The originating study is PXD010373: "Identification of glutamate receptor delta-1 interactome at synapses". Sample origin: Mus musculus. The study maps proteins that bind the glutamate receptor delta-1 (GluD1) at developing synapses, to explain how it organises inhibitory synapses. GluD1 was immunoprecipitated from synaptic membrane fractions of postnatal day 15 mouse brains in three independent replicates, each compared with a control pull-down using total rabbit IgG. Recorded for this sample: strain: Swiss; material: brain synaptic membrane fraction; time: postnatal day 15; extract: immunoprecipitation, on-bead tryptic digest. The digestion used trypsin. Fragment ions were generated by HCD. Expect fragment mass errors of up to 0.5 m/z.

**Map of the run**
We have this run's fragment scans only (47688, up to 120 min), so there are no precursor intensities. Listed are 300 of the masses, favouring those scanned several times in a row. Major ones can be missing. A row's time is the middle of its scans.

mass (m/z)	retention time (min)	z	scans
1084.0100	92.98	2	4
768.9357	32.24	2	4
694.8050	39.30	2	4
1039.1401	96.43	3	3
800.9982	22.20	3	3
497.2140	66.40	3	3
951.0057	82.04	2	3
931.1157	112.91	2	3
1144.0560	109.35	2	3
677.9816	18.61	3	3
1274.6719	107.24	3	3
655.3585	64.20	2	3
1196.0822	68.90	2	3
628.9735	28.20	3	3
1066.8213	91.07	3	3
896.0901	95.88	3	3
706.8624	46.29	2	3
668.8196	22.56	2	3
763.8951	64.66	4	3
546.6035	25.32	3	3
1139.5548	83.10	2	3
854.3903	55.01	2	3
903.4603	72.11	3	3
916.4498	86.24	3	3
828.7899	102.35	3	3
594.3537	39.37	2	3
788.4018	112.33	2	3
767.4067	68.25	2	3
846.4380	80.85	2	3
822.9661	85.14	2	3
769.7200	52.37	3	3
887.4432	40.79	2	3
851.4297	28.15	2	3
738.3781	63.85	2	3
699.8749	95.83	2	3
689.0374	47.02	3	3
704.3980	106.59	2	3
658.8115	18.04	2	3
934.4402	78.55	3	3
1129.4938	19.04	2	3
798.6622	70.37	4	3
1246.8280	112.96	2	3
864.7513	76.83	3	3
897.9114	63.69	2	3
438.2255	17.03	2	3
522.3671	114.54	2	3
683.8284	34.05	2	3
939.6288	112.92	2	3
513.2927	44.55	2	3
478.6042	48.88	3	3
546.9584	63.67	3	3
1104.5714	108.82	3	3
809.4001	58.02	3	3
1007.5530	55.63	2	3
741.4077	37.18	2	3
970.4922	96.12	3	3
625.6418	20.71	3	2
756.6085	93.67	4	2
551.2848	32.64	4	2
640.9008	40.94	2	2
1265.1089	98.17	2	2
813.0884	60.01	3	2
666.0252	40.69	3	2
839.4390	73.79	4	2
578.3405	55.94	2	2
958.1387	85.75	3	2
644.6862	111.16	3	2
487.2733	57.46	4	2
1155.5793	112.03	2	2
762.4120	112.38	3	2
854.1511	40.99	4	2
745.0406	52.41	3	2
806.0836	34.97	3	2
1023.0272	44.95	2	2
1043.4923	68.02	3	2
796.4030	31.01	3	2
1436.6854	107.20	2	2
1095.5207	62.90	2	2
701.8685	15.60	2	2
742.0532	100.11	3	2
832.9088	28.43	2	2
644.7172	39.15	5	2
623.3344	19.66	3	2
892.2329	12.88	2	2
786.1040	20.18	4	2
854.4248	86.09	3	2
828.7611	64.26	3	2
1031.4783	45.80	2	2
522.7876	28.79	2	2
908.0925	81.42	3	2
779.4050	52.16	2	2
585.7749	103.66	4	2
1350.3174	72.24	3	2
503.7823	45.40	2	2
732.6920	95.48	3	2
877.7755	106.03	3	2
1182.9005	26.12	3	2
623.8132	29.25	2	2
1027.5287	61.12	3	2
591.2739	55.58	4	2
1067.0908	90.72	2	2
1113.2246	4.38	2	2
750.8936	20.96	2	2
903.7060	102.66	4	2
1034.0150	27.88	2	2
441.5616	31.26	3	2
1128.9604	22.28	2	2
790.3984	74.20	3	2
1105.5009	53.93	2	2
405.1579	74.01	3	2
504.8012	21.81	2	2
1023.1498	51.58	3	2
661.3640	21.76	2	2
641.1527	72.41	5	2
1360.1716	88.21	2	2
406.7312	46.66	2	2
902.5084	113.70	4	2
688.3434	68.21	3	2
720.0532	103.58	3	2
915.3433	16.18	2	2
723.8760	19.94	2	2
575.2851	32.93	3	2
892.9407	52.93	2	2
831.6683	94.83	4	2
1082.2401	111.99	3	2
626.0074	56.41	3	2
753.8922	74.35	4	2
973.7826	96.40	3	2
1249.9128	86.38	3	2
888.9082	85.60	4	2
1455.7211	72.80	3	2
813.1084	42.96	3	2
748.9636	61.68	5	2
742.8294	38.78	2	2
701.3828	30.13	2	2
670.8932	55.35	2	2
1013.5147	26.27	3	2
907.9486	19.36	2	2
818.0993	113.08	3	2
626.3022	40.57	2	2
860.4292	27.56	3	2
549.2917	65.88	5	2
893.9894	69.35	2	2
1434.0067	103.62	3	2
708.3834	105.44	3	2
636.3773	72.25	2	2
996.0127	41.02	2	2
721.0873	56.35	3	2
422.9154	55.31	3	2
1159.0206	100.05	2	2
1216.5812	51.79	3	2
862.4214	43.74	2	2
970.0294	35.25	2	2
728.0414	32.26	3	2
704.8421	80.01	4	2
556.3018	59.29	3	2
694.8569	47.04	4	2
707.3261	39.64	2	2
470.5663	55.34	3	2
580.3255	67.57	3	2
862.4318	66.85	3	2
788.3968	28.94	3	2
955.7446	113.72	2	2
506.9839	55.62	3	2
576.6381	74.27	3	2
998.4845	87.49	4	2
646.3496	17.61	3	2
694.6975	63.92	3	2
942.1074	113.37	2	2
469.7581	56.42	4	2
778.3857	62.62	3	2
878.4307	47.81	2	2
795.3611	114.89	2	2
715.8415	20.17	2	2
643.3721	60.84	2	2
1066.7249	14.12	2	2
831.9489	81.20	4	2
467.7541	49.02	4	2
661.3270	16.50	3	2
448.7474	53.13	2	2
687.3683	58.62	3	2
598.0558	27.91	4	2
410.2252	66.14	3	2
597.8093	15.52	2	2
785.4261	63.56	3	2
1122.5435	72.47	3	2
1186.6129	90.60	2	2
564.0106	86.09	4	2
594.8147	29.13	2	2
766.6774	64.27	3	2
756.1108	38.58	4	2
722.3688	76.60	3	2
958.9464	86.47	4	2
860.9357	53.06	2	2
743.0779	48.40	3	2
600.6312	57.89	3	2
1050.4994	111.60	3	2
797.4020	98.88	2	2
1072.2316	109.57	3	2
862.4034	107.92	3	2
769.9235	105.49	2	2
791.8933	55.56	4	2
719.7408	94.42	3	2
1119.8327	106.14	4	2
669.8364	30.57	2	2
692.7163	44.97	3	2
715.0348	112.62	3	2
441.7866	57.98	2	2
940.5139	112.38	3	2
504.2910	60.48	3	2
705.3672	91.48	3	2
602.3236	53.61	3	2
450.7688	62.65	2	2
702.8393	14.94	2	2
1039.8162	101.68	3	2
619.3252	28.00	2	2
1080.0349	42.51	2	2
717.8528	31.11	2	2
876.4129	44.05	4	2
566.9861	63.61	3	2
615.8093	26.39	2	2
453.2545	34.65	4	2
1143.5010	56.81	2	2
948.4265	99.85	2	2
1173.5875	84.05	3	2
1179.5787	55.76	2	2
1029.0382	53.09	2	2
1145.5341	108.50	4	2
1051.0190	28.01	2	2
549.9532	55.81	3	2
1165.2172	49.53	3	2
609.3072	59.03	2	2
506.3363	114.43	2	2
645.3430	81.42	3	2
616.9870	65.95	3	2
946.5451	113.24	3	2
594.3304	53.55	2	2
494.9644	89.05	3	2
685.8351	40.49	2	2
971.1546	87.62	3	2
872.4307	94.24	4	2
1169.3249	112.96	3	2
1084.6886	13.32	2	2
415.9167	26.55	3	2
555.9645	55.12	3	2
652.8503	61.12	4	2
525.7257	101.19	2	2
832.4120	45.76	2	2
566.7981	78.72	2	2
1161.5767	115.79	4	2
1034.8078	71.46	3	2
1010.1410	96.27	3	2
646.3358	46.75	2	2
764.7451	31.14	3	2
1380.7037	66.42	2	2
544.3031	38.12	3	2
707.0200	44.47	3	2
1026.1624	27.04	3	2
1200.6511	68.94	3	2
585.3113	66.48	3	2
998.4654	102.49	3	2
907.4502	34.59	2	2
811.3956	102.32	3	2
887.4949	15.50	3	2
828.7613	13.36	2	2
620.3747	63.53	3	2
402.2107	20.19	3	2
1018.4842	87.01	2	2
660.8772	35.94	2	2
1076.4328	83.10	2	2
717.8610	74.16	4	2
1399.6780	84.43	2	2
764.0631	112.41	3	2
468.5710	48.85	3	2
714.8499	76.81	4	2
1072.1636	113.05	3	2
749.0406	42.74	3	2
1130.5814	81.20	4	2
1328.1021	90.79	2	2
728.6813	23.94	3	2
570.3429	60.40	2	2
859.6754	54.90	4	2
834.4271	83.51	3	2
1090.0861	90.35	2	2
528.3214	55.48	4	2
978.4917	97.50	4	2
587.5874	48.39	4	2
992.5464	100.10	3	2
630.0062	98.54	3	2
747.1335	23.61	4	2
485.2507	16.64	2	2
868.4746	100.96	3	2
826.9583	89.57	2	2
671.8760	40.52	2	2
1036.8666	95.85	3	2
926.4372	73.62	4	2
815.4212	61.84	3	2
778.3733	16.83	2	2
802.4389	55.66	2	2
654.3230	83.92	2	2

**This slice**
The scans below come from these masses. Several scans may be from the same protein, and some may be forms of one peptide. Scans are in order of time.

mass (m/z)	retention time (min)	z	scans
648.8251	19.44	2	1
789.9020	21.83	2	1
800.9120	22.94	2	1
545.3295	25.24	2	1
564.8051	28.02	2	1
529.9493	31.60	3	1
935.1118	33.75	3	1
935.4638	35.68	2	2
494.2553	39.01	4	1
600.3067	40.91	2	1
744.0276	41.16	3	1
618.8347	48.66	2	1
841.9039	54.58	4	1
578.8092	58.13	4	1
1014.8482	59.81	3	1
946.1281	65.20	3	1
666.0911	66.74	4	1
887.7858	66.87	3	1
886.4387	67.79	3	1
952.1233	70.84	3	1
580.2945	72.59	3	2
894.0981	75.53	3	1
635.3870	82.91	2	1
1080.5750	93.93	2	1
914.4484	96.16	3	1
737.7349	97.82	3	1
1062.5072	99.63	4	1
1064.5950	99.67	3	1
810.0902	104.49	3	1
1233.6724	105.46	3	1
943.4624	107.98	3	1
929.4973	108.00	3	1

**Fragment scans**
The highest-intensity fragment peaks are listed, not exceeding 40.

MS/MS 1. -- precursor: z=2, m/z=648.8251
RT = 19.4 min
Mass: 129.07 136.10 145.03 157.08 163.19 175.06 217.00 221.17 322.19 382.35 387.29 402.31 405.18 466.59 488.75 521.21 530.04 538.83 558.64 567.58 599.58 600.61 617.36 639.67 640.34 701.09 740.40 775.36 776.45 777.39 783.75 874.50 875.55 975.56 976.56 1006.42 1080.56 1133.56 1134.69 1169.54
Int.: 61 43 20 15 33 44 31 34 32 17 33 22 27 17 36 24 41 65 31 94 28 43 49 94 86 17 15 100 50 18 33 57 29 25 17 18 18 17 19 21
Assignment: YGTTVDEEKVR (prob. 99%)
From: Teneurin-4 (Tenm4, Q3UHK6)
Fragment matches:
157.08  y1-H2O+
175.06  y1+
221.17  b2+
322.19  b3+
402.31  y3+
405.18  b4-H2O+
488.75  y8++
538.83  y9++
567.58  y10++
639.67  parent-H2O++
775.36  y6+
776.45  y6+ iso1
874.50  y7+
875.55  y7+ iso1
975.56  y8+
976.56  y8+ iso1
1006.42  b9-NH3+
1133.56  y10+

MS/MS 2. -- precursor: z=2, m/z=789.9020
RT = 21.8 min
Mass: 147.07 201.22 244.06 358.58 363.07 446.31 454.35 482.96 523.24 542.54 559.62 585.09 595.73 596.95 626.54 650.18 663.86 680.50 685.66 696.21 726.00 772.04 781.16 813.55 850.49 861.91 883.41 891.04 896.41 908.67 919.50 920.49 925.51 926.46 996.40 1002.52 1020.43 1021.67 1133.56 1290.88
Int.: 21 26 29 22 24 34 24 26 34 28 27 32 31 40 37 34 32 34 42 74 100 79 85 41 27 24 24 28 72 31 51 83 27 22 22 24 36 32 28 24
Assignment: STGSLLTPSRSESEK (prob. 90%)
From: Rho GTPase-activating protein 21 (Arhgap21, Q6DFV3)
Fragment matches:
147.07  y1+
363.07  y3+
446.31  b5+
559.62  b6+
696.21  y13++
781.16  parent-H2O++
919.50  y8+
1002.52  y9-H2O+
1020.43  y9+
1133.56  y10+

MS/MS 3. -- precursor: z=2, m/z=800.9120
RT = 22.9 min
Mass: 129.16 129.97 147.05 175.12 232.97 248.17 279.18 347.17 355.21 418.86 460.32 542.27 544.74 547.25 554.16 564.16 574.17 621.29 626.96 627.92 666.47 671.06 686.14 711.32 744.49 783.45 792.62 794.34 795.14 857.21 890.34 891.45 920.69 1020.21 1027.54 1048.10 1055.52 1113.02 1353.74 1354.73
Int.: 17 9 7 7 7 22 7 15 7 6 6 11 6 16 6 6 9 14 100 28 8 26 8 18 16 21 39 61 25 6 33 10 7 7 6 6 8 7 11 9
Assignment: IFKANHPMDAEVTK (prob. 99%)
From: AP-2 complex subunit alpha-1 (Ap2a1, P17426)
Fragment matches:
129.16  y1-H2O+
147.05  y1+
232.97  a2+
248.17  y2+
347.17  y3+
460.32  b4+
547.25  y5+
574.17  b5+
671.06  y12++
711.32  b6+
744.49  y13++
890.34  y8+
891.45  y8+ iso1
1027.54  y9+
1353.74  b12+
1354.73  b12+ iso1

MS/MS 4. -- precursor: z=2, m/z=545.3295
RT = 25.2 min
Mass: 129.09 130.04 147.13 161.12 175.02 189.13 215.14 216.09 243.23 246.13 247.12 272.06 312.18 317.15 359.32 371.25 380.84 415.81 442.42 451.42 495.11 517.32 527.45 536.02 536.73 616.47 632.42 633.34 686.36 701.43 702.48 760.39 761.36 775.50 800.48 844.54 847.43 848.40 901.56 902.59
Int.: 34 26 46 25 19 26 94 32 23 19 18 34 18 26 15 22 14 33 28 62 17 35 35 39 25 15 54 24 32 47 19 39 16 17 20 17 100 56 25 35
Assignment: STTVVKDLVK (prob. 99%)
From: Teneurin-4 (Tenm4, Q3UHK6)
Fragment matches:
129.09  y1-H2O+
147.13  y1+
161.12  a2+
189.13  b2+
246.13  y2+
272.06  b3-H2O+
359.32  y3+
371.25  b4-H2O+
442.42  y8-H2O++
451.42  y8++
536.02  parent-H2O++
616.47  b6+
701.43  y6+
702.48  y6+ iso1
800.48  y7+
844.54  b8+
901.56  y8+

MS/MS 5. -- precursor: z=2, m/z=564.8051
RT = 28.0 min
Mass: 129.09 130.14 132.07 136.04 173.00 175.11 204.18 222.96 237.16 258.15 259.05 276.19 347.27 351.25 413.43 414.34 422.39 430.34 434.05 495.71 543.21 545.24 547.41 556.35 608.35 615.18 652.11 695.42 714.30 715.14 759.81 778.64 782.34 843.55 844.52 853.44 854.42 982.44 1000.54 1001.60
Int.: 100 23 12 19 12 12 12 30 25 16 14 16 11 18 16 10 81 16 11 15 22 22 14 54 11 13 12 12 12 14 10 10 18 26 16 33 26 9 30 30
Assignment: KFASSGSIFGK (prob. 99%)
From: Teneurin-4 (Tenm4, Q3UHK6)
Fragment matches:
129.09  y1-H2O+
204.18  y2+
258.15  b2-H2O+
276.19  b2+
347.27  b3+
351.25  y3+
608.35  y6+
695.42  y7+
782.34  y8+
853.44  y9+
982.44  b10+
1000.54  y10+

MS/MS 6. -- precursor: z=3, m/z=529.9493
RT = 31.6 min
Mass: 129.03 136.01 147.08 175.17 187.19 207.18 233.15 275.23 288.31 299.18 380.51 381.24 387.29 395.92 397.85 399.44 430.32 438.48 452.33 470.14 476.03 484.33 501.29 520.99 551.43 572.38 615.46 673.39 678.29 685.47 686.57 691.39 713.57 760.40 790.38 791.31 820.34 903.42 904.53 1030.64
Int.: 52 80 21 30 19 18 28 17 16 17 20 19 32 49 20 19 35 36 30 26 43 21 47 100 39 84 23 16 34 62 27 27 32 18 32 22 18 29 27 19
Assignment: HHGSGQEGLLAAAALR (prob. 99%)
From: Megakaryocyte-associated tyrosine-protein kinase (Matk, P41242)
Fragment matches:
175.17  y1+
275.23  b2+
288.31  y2+
395.92  b8++
430.32  y4+
452.33  b9++
501.29  y5+
572.38  y6+
615.46  b13++
685.47  y7+
686.57  y7+ iso1
790.38  b8+
903.42  b9+

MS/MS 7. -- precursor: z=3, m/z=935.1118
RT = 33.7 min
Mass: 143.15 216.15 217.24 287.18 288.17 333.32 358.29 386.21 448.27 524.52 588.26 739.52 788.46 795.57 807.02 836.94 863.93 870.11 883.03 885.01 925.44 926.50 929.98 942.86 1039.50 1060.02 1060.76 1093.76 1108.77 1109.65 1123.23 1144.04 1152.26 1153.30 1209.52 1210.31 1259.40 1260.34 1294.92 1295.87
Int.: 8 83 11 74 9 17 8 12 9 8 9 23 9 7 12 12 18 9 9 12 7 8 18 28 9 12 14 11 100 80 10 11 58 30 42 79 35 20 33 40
Assignment: SQAVDSPPVSVNHYSANSHQHIDWK (prob. 90%)
From: Rho GTPase-activating protein 21 (Arhgap21, Q6DFV3)
Fragment matches:
216.15  b2+
287.18  b3+
333.32  y2+
358.29  a4+
386.21  b4+
448.27  y3+
588.26  b6+
739.52  y19+++
807.02  y21+++
1039.50  a11+
1060.02  y18++
1108.77  y19++
1152.26  y20++
1209.52  y21++
1259.40  y22++
1294.92  y23++

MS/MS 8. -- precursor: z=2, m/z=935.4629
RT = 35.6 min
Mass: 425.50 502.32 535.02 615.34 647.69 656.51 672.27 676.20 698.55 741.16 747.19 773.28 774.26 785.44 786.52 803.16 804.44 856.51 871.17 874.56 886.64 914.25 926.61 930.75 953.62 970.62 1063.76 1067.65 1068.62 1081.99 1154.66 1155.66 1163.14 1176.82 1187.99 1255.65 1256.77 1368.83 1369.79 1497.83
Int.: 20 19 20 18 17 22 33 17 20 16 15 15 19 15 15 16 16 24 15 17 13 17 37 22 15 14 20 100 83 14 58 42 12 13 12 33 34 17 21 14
Assignment: SASQGALTSPPVSFNNHR (prob. 90%)
From: Rho GTPase-activating protein 21 (Arhgap21, Q6DFV3)
Fragment matches:
502.32  b6+
615.34  b7+
698.55  b8-H2O+
785.44  b9-H2O+
786.52  b9-NH3+
856.51  y7-NH3+ or y16++
926.61  parent-H2O++
953.62  y8-NH3+
970.62  y8+
1067.65  y9+
1068.62  y9+ iso1
1154.66  y10+
1155.66  y10+ iso1
1255.65  y11+
1368.83  y12+

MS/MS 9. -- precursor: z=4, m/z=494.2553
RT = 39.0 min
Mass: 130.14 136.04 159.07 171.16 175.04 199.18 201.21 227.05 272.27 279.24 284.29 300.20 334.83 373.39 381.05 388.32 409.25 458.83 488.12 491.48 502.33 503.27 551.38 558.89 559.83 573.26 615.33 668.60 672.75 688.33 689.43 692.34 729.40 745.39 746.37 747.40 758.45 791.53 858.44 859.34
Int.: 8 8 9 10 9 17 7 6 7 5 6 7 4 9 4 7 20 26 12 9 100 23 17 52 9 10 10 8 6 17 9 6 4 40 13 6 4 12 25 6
Assignment: DGRVTTDIISVANEDGRR (prob. 99%)
From: Teneurin-4 (Tenm4, Q3UHK6)
Fragment matches:
175.04  y1+
373.39  b7++
388.32  y3+
409.25  y7++
458.83  y8++
502.33  y9++
503.27  y4+
558.89  y10++
672.75  y12++
729.40  y6-NH3+
745.39  b7+
746.37  y6+
747.40  y6+ iso1
858.44  b8+
859.34  b8+ iso1

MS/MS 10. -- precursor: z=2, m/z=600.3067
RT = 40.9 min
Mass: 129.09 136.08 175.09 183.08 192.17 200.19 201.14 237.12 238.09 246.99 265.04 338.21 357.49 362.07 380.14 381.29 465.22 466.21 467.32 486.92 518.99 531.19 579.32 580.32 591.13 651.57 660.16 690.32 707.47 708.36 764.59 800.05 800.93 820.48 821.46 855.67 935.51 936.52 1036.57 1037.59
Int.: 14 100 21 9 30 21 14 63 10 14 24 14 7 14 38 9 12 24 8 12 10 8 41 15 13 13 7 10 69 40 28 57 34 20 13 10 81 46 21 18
Assignment: YTDIQLQYR (prob. 99%)
From: Teneurin-4 (Tenm4, Q3UHK6)
Fragment matches:
175.09  y1+
237.12  a2+
265.04  b2+
338.21  y2+
362.07  b3-H2O+
380.14  b3+
381.29  b3+ iso1
465.22  a4+
466.21  y3+
467.32  y3+ iso1
518.99  y8++
579.32  y4+
580.32  y4+ iso1
591.13  parent-H2O++
690.32  y5-NH3+
707.47  y5+
708.36  y5+ iso1
820.48  y6+
821.46  y6+ iso1
935.51  y7+
936.52  y7+ iso1
1036.57  y8+

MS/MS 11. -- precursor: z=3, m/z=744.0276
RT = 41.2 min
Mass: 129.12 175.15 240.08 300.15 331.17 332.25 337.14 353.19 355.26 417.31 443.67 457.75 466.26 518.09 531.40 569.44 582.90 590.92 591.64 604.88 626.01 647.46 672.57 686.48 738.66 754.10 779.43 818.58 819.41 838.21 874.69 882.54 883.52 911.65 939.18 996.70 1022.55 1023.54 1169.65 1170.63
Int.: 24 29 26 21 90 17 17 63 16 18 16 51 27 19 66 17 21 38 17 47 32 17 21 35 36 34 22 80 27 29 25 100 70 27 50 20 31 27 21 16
Assignment: SSHSHHLQFFYADLTNPTK (prob. 90%)
From: Teneurin-4 (Tenm4, Q3UHK6)
Fragment matches:
129.12  y1-H2O+
175.15  b2+
337.14  b6++ or y6++
457.75  b8++
518.09  b5-H2O+
531.40  b9++
591.64  b15+++
604.88  b10++
686.48  b11++
779.43  y13++ or b13++
1022.55  y9+
1169.65  y10+
1170.63  y10+ iso1

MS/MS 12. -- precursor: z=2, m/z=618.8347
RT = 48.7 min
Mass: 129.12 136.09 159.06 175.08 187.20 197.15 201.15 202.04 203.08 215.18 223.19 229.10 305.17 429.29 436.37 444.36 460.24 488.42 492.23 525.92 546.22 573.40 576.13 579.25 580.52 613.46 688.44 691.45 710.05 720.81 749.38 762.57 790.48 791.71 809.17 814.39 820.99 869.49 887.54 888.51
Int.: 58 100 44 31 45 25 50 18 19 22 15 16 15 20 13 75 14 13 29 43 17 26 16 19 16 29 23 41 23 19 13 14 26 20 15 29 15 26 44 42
Assignment: SVYPVAGAPTFK (prob. 90%)
From: Semaphorin-3D (Sema3d, Q8BH34)
Fragment matches:
129.12  y1-H2O+
136.09  immonium Y
159.06  a2+
187.20  b2+
429.29  b4-H2O+
444.36  y9++
492.23  y4+
525.92  y10++
546.22  b5+
691.45  y7+
790.48  y8+
869.49  y9-H2O+
887.54  y9+

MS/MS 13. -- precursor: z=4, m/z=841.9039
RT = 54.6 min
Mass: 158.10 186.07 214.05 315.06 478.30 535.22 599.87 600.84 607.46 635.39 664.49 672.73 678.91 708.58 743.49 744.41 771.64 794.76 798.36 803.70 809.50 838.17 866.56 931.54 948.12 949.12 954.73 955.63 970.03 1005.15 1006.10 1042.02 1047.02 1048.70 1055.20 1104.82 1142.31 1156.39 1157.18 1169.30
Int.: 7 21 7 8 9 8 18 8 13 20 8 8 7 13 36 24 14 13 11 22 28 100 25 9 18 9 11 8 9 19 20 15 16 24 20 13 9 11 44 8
Assignment: KERPISMINEASNYNMASDYAVHPMSPVGR (prob. 90%)
From: Pleckstrin homology domain containing, family A member 5 (Plekha5, E9Q6H8)
Fragment matches:
158.10  y1-NH3+
214.05  y2-H2O+
478.30  b8++
535.22  b9++
599.87  b10++
607.46  y11++ or b5-NH3+
635.39  b11++
678.91  b12++
708.58  y13++
743.49  y7+
809.50  y15++
866.56  y16++
948.12  y17++
1005.15  y18++
1048.70  y19++

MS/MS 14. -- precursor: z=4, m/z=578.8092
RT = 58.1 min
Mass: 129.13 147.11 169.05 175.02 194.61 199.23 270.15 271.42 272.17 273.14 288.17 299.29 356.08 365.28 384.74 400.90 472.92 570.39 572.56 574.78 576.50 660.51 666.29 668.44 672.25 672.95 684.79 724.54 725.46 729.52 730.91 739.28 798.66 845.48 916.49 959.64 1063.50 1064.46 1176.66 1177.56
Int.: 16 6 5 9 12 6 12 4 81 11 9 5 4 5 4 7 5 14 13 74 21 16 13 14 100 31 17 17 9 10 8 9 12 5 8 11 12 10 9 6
Assignment: KGLPPSHTQFDFVELLDGRR (prob. 90%)
From: Teneurin-4 (Tenm4, Q3UHK6)
Fragment matches:
169.05  b2-NH3+
175.02  y1+
194.61  y3++
299.29  b3+
672.25  y17+++
729.52  y6+
798.66  y13++

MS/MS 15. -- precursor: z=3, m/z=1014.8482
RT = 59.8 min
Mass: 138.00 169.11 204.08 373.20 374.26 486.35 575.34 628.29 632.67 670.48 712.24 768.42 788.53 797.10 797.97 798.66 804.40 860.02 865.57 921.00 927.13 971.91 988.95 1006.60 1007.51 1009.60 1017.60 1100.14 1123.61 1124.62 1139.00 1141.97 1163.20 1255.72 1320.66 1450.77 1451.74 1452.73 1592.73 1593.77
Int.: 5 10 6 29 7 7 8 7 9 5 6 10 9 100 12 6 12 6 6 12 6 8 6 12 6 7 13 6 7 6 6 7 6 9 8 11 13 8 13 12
Assignment: KLISPASAPGSMGGPVPGNNSSSSFSAAIPTR (prob. 90%)
From: TBC1 domain family member 5 (Tbc1d5, Q80XQ2)
Fragment matches:
169.11  b3-H2O++
373.20  y3+
374.26  y3+ iso1
486.35  y4+
628.29  y6+
768.42  b8+
797.10  y16++
860.02  b19++
865.57  b9+
1009.60  b11+
1017.60  y21++
1450.77  b16+
1592.73  y16+
1593.77  y16+ iso1

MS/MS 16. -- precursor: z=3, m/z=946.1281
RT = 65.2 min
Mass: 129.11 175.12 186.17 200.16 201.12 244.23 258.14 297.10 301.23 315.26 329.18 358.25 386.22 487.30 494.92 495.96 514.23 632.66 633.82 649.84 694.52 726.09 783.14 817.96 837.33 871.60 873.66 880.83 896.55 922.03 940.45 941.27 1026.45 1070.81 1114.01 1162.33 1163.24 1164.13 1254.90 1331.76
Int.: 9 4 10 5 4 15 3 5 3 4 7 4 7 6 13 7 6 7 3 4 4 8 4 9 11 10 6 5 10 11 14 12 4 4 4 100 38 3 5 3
Assignment: GAAEGKPSSLFPEDSFIDSGEIDVGRR (prob. 99%)
From: Teneurin-4 (Tenm4, Q3UHK6)
Fragment matches:
129.11  b2+
175.12  y1+
200.16  b3+
244.23  y4++
301.23  a4+
329.18  b4+
386.22  b5+
487.30  y4+
494.92  y9++
514.23  b6+
726.09  y13++
817.96  y22+++
896.55  y16++
940.45  parent-H2O+++
1026.45  y18++
1162.33  y21++
1254.90  y23++
1331.76  b26++

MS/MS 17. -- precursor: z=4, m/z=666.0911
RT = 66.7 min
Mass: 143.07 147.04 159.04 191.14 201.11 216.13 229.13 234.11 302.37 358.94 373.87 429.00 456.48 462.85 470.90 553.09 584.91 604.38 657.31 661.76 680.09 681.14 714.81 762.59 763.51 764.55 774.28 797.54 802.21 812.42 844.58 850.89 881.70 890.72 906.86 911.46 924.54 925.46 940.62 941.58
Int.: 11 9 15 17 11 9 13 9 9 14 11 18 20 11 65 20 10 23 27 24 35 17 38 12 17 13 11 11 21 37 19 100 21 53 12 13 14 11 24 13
Assignment: TGTNFTLRELGLGEMTPPHGTLYR (prob. 90%)
From: Teneurin-4 (Tenm4, Q3UHK6)
Fragment matches:
159.04  b2+
470.90  y8++
661.76  parent-H2O++++
680.09  y12++
714.81  y19+++
763.51  y20+++
812.42  y15-H2O++
940.62  y8+
941.58  y8+ iso1

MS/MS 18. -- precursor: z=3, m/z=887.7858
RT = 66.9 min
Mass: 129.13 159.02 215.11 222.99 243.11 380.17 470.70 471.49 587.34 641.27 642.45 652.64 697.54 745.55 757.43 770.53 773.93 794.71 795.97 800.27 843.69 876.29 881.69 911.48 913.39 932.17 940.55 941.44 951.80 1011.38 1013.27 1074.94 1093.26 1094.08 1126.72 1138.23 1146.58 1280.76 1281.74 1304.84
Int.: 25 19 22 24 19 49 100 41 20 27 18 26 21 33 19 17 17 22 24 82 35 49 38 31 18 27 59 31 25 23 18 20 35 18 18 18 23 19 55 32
Same neutral mass as scan 17, at another charge and at about the same time. Recurring here: that scan's b2+, y8+ and y8++.
Assignment: TGTNFTLRELGLGEMTPPHGTLYR (prob. 90%)
From: Teneurin-4 (Tenm4, Q3UHK6)
Fragment matches:
159.02  b2+
470.70  y8++
652.64  b12++
745.55  b14++
843.69  y7+
881.69  parent-H2O+++
940.55  y8+
941.44  y8+ iso1
1280.76  y23++

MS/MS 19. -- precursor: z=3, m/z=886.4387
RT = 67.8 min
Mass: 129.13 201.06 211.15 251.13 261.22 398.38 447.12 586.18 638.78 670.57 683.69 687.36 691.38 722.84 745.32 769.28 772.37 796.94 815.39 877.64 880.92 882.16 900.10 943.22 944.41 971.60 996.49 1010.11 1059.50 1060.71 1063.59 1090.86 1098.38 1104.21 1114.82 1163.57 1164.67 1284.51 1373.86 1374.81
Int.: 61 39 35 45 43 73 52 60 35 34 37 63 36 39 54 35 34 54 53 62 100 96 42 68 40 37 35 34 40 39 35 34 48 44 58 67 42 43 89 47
Assignment: KAAGQQDLMINNPLSQDEGSLWNK (prob. 90%)
From: TBC1 domain family member 5 (Tbc1d5, Q80XQ2)
Fragment matches:
129.13  y1-H2O+
261.22  y2+
447.12  y3+
687.36  y12++
691.38  b13++
1163.57  y10+
1164.67  y10+ iso1
1284.51  b12+

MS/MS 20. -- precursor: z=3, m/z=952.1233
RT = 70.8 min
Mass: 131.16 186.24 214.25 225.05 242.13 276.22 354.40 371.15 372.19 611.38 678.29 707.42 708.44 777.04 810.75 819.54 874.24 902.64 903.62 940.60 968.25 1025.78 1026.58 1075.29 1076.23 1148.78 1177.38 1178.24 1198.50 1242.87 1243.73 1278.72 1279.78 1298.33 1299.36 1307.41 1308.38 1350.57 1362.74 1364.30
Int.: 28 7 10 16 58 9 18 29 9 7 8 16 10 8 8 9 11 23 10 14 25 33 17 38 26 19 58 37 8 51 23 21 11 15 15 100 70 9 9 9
Assignment: LQEMGFVDMGPENKPLSLQETYEAK (prob. 90%)
From: Septin-10 (Septin10, Q8C650)
Fragment matches:
186.24  b3++
214.25  a2+
225.05  b2-NH3+
242.13  b2+
371.15  b3+
372.19  b3+ iso1
611.38  y5+
678.29  a6+ or y18-H2O+++
874.24  y15++
902.64  y16++
968.25  y17++
1025.78  y18++
1075.29  y19++
1148.78  y20++
1177.38  y21++
1242.87  y22++
1278.72  y11+
1279.78  y11+ iso1
1298.33  y23-H2O++
1307.41  y23++

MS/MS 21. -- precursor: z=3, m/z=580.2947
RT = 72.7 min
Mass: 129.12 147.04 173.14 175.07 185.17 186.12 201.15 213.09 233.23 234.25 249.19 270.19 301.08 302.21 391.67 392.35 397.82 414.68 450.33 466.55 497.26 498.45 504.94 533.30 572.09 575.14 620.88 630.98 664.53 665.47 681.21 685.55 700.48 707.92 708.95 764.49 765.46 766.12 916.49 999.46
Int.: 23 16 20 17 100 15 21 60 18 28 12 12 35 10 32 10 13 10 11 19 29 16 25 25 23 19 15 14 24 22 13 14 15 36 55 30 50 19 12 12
Assignment: QQIENMTQLVGQHGR (prob. 95%)
From: Coiled-coil domain-containing protein 158 (Ccdc158, Q8CDI6)
Fragment matches:
175.07  y1+
185.17  y3++
249.19  y4++
497.26  y4+
620.88  y11++
685.55  y12++

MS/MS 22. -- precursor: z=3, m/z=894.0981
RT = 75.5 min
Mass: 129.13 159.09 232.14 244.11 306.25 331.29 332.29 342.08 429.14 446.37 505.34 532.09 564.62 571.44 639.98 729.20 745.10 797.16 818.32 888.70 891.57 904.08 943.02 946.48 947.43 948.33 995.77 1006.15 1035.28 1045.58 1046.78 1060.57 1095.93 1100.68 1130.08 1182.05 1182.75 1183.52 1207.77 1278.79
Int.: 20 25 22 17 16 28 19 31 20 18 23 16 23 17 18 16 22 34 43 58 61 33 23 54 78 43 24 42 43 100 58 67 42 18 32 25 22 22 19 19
Compared with scan 16, this peptide measures about 156.09 Da lighter. Recurring here: that scan's b2+. Moved by the same mass, divided by the ion's charge: scan 16's y4+ to 331.29 (y3+ here), y16++ to 818.32 (y15++ here).
Assignment: GAAEGKPSSLFPEDSFIDSGEIDVGR (prob. 99%)
From: Teneurin-4 (Tenm4, Q3UHK6)
Fragment matches:
129.13  b2+
232.14  y2+
306.25  b7++
331.29  y3+
429.14  y4-NH3+
446.37  y4+
818.32  y15++
947.43  y9+
948.33  y9+ iso1
1035.28  y19++
1045.58  b11+
1060.57  y10+
1207.77  y11+

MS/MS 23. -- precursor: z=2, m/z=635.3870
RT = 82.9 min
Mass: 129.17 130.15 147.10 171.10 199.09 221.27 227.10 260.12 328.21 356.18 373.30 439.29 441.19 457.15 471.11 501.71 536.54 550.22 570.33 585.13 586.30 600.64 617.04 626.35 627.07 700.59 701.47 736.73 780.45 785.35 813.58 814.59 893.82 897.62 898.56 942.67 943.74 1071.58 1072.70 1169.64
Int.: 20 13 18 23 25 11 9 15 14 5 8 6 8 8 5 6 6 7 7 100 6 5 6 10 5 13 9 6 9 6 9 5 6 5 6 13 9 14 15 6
Assignment: TPEELTLLLIK (prob. 99%)
From: Pleckstrin homology domain containing, family A member 5 (Plekha5, E9Q6H8)
Fragment matches:
129.17  y1-H2O+
147.10  y1+
171.10  a2+
199.09  b2+
260.12  y2+
328.21  b3+
356.18  y3-NH3+
373.30  y3+
439.29  b4-H2O+
457.15  b4+
536.54  y9++
570.33  b5+
585.13  y10++
626.35  parent-H2O++
700.59  y6+
813.58  y7+
814.59  y7+ iso1
897.62  b8+
942.67  y8+
943.74  y8+ iso1
1071.58  y9+

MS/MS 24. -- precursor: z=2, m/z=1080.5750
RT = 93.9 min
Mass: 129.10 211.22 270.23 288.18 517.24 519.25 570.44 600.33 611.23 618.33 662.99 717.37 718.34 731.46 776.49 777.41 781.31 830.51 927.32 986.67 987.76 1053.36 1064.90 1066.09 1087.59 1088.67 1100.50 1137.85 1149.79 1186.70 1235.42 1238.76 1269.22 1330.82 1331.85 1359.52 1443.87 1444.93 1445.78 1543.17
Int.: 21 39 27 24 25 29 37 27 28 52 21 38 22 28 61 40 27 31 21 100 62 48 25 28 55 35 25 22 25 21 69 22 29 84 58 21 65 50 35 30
Assignment: VTSMQAVINETPLPIDLYR (prob. 90%)
From: Teneurin-4 (Tenm4, Q3UHK6) (or a close relative)
Fragment matches:
270.23  b3-H2O+
288.18  b3+
519.25  a5+
600.33  b6-H2O+
618.33  b6+
717.37  b7+
718.34  b7+ iso1
776.49  y6+
777.41  y6+ iso1
830.51  b8+
986.67  y8+
987.76  y8+ iso1
1087.59  y9+
1088.67  y9+ iso1
1330.82  y11+
1331.85  y11+ iso1
1443.87  y12+
1444.93  y12+ iso1

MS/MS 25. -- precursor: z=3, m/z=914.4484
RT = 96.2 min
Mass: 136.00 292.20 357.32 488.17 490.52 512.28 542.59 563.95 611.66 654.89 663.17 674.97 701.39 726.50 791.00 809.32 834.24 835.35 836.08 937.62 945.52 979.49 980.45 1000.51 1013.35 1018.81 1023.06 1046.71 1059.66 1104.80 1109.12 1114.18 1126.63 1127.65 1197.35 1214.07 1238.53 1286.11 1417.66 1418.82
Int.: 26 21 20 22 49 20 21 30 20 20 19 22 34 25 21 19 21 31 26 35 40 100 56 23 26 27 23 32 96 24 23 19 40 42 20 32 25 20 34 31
Assignment: LMNELVINGVQIYQFPTDDDTTSK (prob. 60%); else anything else (prob. 40%)
From: Septin-10 (Septin10, Q8C650), if the peptide is right
Fragment matches:
136.00  immonium Y
488.17  b4+
490.52  y9++
542.59  b10++
563.95  y10++
663.17  b12++
979.49  y9+
980.45  y9+ iso1
1126.63  y10+
1127.65  y20++
1417.66  y12+
1418.82  y12+ iso1

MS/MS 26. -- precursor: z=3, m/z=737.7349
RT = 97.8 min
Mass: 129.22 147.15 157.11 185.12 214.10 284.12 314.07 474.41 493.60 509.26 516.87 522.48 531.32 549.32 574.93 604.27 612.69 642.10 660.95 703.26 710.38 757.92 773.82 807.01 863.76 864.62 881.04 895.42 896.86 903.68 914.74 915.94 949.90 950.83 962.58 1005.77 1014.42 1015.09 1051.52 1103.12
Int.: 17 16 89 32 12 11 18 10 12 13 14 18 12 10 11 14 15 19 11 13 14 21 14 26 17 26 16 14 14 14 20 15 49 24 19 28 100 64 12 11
Assignment: ALEATIEYIKQELTVFQSK (prob. 90%)
From: Talin-2 (Tln2, Q71LX4)
Fragment matches:
147.15  y1+
157.11  a2+
185.12  b2+
314.07  b3+
509.26  y4+
531.32  y9-H2O++
604.27  y10++
660.95  y11++
710.38  b7-H2O+
807.01  y13++
863.76  y14++
949.90  y16++
1014.42  y17++

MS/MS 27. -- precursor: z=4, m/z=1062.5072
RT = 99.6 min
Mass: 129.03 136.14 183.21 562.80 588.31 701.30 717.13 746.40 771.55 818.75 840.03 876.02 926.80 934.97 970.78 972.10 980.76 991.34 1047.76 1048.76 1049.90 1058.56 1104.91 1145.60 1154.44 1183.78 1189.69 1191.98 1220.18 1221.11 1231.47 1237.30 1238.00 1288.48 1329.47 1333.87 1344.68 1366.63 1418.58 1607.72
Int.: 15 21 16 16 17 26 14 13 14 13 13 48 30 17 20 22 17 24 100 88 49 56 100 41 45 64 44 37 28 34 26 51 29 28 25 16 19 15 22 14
Assignment: FDYNYDNSFRVTSMQAVINETPLPIDLYRYDDVSGK via the M+1 peak (prob. 75%); else FDYNYDNSFRVTSMQAVIN[+0.9840]ETPLPIDLYRYDDVSGK (prob. 5%); else anything else (prob. 20%)
From: Teneurin-4 (Tenm4, Q3UHK6), if the peptide is right
Fragment matches for the leading candidate:
129.03  y1-H2O+
136.14  immonium Y
876.02  y15++
926.80  y16++
934.97  b15++
970.78  b16++
991.34  a8+ or y17++
1047.76  y18++
1104.91  y19++
1154.44  y20++
1189.69  y21++
1288.48  b22-H2O++ or b22-NH3++
1344.68  b23-H2O++

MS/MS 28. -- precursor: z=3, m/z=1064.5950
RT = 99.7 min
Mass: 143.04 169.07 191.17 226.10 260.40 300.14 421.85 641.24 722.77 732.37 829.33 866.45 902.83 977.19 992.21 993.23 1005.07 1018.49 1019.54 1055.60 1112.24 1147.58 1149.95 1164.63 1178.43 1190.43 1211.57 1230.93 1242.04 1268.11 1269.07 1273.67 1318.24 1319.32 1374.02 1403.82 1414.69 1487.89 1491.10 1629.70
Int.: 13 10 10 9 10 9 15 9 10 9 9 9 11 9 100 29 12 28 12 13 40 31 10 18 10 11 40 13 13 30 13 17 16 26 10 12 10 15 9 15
Assignment: SMPAGLTLQAVSPQSLQGRTPEELTLLLIK (prob. 90%)
From: Pleckstrin homology domain containing, family A member 5 (Plekha5, E9Q6H8)
Fragment matches:
191.17  a2+
260.40  y2+
300.14  y5++
992.21  y28+++
1018.49  y18++
1147.58  y21++
1190.43  b23++
1211.57  y22++
1268.11  y23++
1318.24  y24++

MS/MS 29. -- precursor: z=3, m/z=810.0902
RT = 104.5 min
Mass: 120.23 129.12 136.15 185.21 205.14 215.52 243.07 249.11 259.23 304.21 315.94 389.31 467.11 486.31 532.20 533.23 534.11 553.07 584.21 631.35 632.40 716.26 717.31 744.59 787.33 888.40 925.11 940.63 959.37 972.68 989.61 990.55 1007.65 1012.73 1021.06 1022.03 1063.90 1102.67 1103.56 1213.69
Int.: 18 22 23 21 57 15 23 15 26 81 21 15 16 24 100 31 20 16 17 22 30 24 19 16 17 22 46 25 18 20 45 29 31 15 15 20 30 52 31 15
Assignment: FGVIYYDINQIITTAVMTHTK (prob. 99%)
From: Teneurin-4 (Tenm4, Q3UHK6)
Fragment matches:
129.12  y1-H2O+
136.15  immonium Y
205.14  b2+
304.21  b3+
389.31  a4+
486.31  y4+
787.33  y7+
888.40  y8+
925.11  y16++
989.61  y9+
990.55  y9+ iso1
1102.67  y10+
1103.56  y10+ iso1
1213.69  b10+

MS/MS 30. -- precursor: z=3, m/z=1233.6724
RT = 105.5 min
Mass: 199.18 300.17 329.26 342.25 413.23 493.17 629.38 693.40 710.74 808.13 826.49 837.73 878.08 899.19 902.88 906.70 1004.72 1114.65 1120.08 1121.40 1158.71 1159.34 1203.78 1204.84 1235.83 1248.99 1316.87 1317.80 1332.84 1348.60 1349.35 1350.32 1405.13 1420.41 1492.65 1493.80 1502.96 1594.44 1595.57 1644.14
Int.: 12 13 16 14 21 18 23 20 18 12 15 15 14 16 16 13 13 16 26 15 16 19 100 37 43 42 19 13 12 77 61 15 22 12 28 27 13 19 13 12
Assignment: LLDAVDTYIPVPTRDLDKPFLLPVESVYSIPGR (prob. 90%)
From: Elongation factor Tu, mitochondrial (Tufm, Q8BFR5)
Fragment matches:
199.18  a2+
329.26  y3+
342.25  b3+
413.23  b4+
837.73  y15++
1004.72  b9+ or b18-H2O++
1120.08  y30+++
1158.71  y31+++
1203.78  y11+
1204.84  y11+ iso1
1248.99  b22++
1316.87  y12+
1317.80  y12+ iso1
1348.60  y24++
1405.13  y25++
1594.44  y28++
1644.14  y29++

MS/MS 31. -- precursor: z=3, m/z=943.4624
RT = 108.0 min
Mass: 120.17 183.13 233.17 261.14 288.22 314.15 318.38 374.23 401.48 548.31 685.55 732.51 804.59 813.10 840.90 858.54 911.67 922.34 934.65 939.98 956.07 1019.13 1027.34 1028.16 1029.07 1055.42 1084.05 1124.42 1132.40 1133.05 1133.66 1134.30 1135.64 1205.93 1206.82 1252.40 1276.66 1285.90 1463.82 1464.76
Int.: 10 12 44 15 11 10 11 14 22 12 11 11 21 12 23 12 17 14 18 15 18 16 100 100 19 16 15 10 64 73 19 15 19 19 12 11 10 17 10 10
Assignment: FIGTFPIPDTYNPDDDKIYFFFR (prob. 90%)
From: Semaphorin-3D (Sema3d, Q8BH34)
Fragment matches:
120.17  immonium F
233.17  a2+
261.14  b2+
318.38  b3+
548.31  b5-H2O+
1027.34  y16++
1132.40  y18++
1135.64  y8+
1205.93  y19++
1252.40  b11+
1463.82  b13+
1464.76  b13+ iso1

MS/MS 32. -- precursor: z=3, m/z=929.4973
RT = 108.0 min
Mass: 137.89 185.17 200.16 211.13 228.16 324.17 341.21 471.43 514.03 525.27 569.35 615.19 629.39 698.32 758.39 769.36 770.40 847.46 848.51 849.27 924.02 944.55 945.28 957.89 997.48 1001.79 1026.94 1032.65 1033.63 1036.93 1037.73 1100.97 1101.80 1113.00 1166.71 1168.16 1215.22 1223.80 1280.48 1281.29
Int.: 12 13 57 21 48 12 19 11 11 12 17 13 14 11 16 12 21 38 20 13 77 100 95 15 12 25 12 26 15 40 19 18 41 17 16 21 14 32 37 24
Assignment: QVINMEALPQAFAELVGKPLYPMAR (prob. 90%)
From: Tyrosine-protein phosphatase non-receptor type 13 (Ptpn13, Q64512)
Fragment matches:
200.16  a2+
211.13  b2-NH3+
228.16  b2+
324.17  b3-NH3+
341.21  b3+
569.35  b5-NH3+
698.32  b6-NH3+ or b13-H2O++
758.39  a7+
769.36  b7-NH3+
847.46  y7+
848.51  y7+ iso1
944.55  y17++
1032.65  y9+
1033.63  y9+ iso1
1036.93  y19++
1100.97  y20++
1166.71  y21++
1223.80  y22++
1280.48  y23++

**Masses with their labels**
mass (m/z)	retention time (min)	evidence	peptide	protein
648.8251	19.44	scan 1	YGTTVDEEKVR	Tenm4
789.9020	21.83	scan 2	STGSLLTPSRSESEK	Arhgap21
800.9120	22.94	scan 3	IFKANHPMDAEVTK	Ap2a1
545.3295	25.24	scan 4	STTVVKDLVK	Tenm4
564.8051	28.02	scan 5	KFASSGSIFGK	Tenm4
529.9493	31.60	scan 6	HHGSGQEGLLAAAALR	Matk
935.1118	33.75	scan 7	SQAVDSPPVSVNHYSANSHQHIDWK	Arhgap21
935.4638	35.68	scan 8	SASQGALTSPPVSFNNHR	Arhgap21
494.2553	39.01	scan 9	DGRVTTDIISVANEDGRR	Tenm4
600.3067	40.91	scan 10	YTDIQLQYR	Tenm4
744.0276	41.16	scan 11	SSHSHHLQFFYADLTNPTK	Tenm4
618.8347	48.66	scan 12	SVYPVAGAPTFK	Sema3d
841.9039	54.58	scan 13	KERPISMINEASNYNMASDYAVHPMSPVGR	Plekha5
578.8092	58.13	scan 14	KGLPPSHTQFDFVELLDGRR	Tenm4
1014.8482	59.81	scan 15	KLISPASAPGSMGGPVPGNNSSSSFSAAIPTR	Tbc1d5
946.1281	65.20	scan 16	GAAEGKPSSLFPEDSFIDSGEIDVGRR	Tenm4
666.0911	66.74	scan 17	TGTNFTLRELGLGEMTPPHGTLYR	Tenm4
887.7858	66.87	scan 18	TGTNFTLRELGLGEMTPPHGTLYR	Tenm4
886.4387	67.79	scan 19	KAAGQQDLMINNPLSQDEGSLWNK	Tbc1d5
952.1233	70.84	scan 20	LQEMGFVDMGPENKPLSLQETYEAK	Septin10
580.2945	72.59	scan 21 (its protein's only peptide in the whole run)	QQIENMTQLVGQHGR	Ccdc158 (rests on one peptide)
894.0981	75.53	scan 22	GAAEGKPSSLFPEDSFIDSGEIDVGR	Tenm4
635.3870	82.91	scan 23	TPEELTLLLIK	Plekha5
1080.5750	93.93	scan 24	VTSMQAVINETPLPIDLYR	Tenm4 (or a close relative)
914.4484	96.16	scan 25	LMNELVINGVQIYQFPTDDDTTSK (uncertain)	Septin10, if the peptide is right
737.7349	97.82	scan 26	ALEATIEYIKQELTVFQSK	Tln2
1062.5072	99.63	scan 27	FDYNYDNSFRVTSMQAVINETPLPIDLYRYDDVSGK via the M+1 peak (uncertain)	Tenm4, if the peptide is right
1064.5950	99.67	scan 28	SMPAGLTLQAVSPQSLQGRTPEELTLLLIK	Plekha5
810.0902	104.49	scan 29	FGVIYYDINQIITTAVMTHTK	Tenm4
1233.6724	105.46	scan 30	LLDAVDTYIPVPTRDLDKPFLLPVESVYSIPGR	Tufm
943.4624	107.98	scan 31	FIGTFPIPDTYNPDDDKIYFFFR	Sema3d
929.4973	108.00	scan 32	QVINMEALPQAFAELVGKPLYPMAR	Ptpn13

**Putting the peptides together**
- Scans 1, 4, 5, 9, 10, 11, 14, 16, 17, 18, 22, 24 and 29: 12 peptides of Teneurin-4 (Tenm4, Q3UHK6). These scans cover residues 74-97, 417-443, 484-503, 1309-1318, 2093-2111, 2125-2145, 2306-2324, 2560-2570, 2578-2595, 2665-2673 and 2681-2691 of its 2771 residues. 1 of the peptides could also come from a close relative. Scan 27 may belong here too.
- Scans 2, 7 and 8: 3 peptides of Rho GTPase-activating protein 21 (Arhgap21, Q6DFV3). These scans cover residues 358-382, 470-487 and 1729-1743 of its 1945 residues.
- Scans 12 and 31: 2 peptides of Semaphorin-3D (Sema3d, Q8BH34). These scans cover residues 243-265 and 430-441 of its 777 residues.
- Scans 13, 23 and 28: 3 peptides of Pleckstrin homology domain containing, family A member 5 (Plekha5, E9Q6H8). These scans cover residues 116-145 and 602-631 of its 1269 residues.
- Scans 15 and 19: 2 peptides of TBC1 domain family member 5 (Tbc1d5, Q80XQ2). These scans cover residues 129-152 and 467-498 of its 815 residues.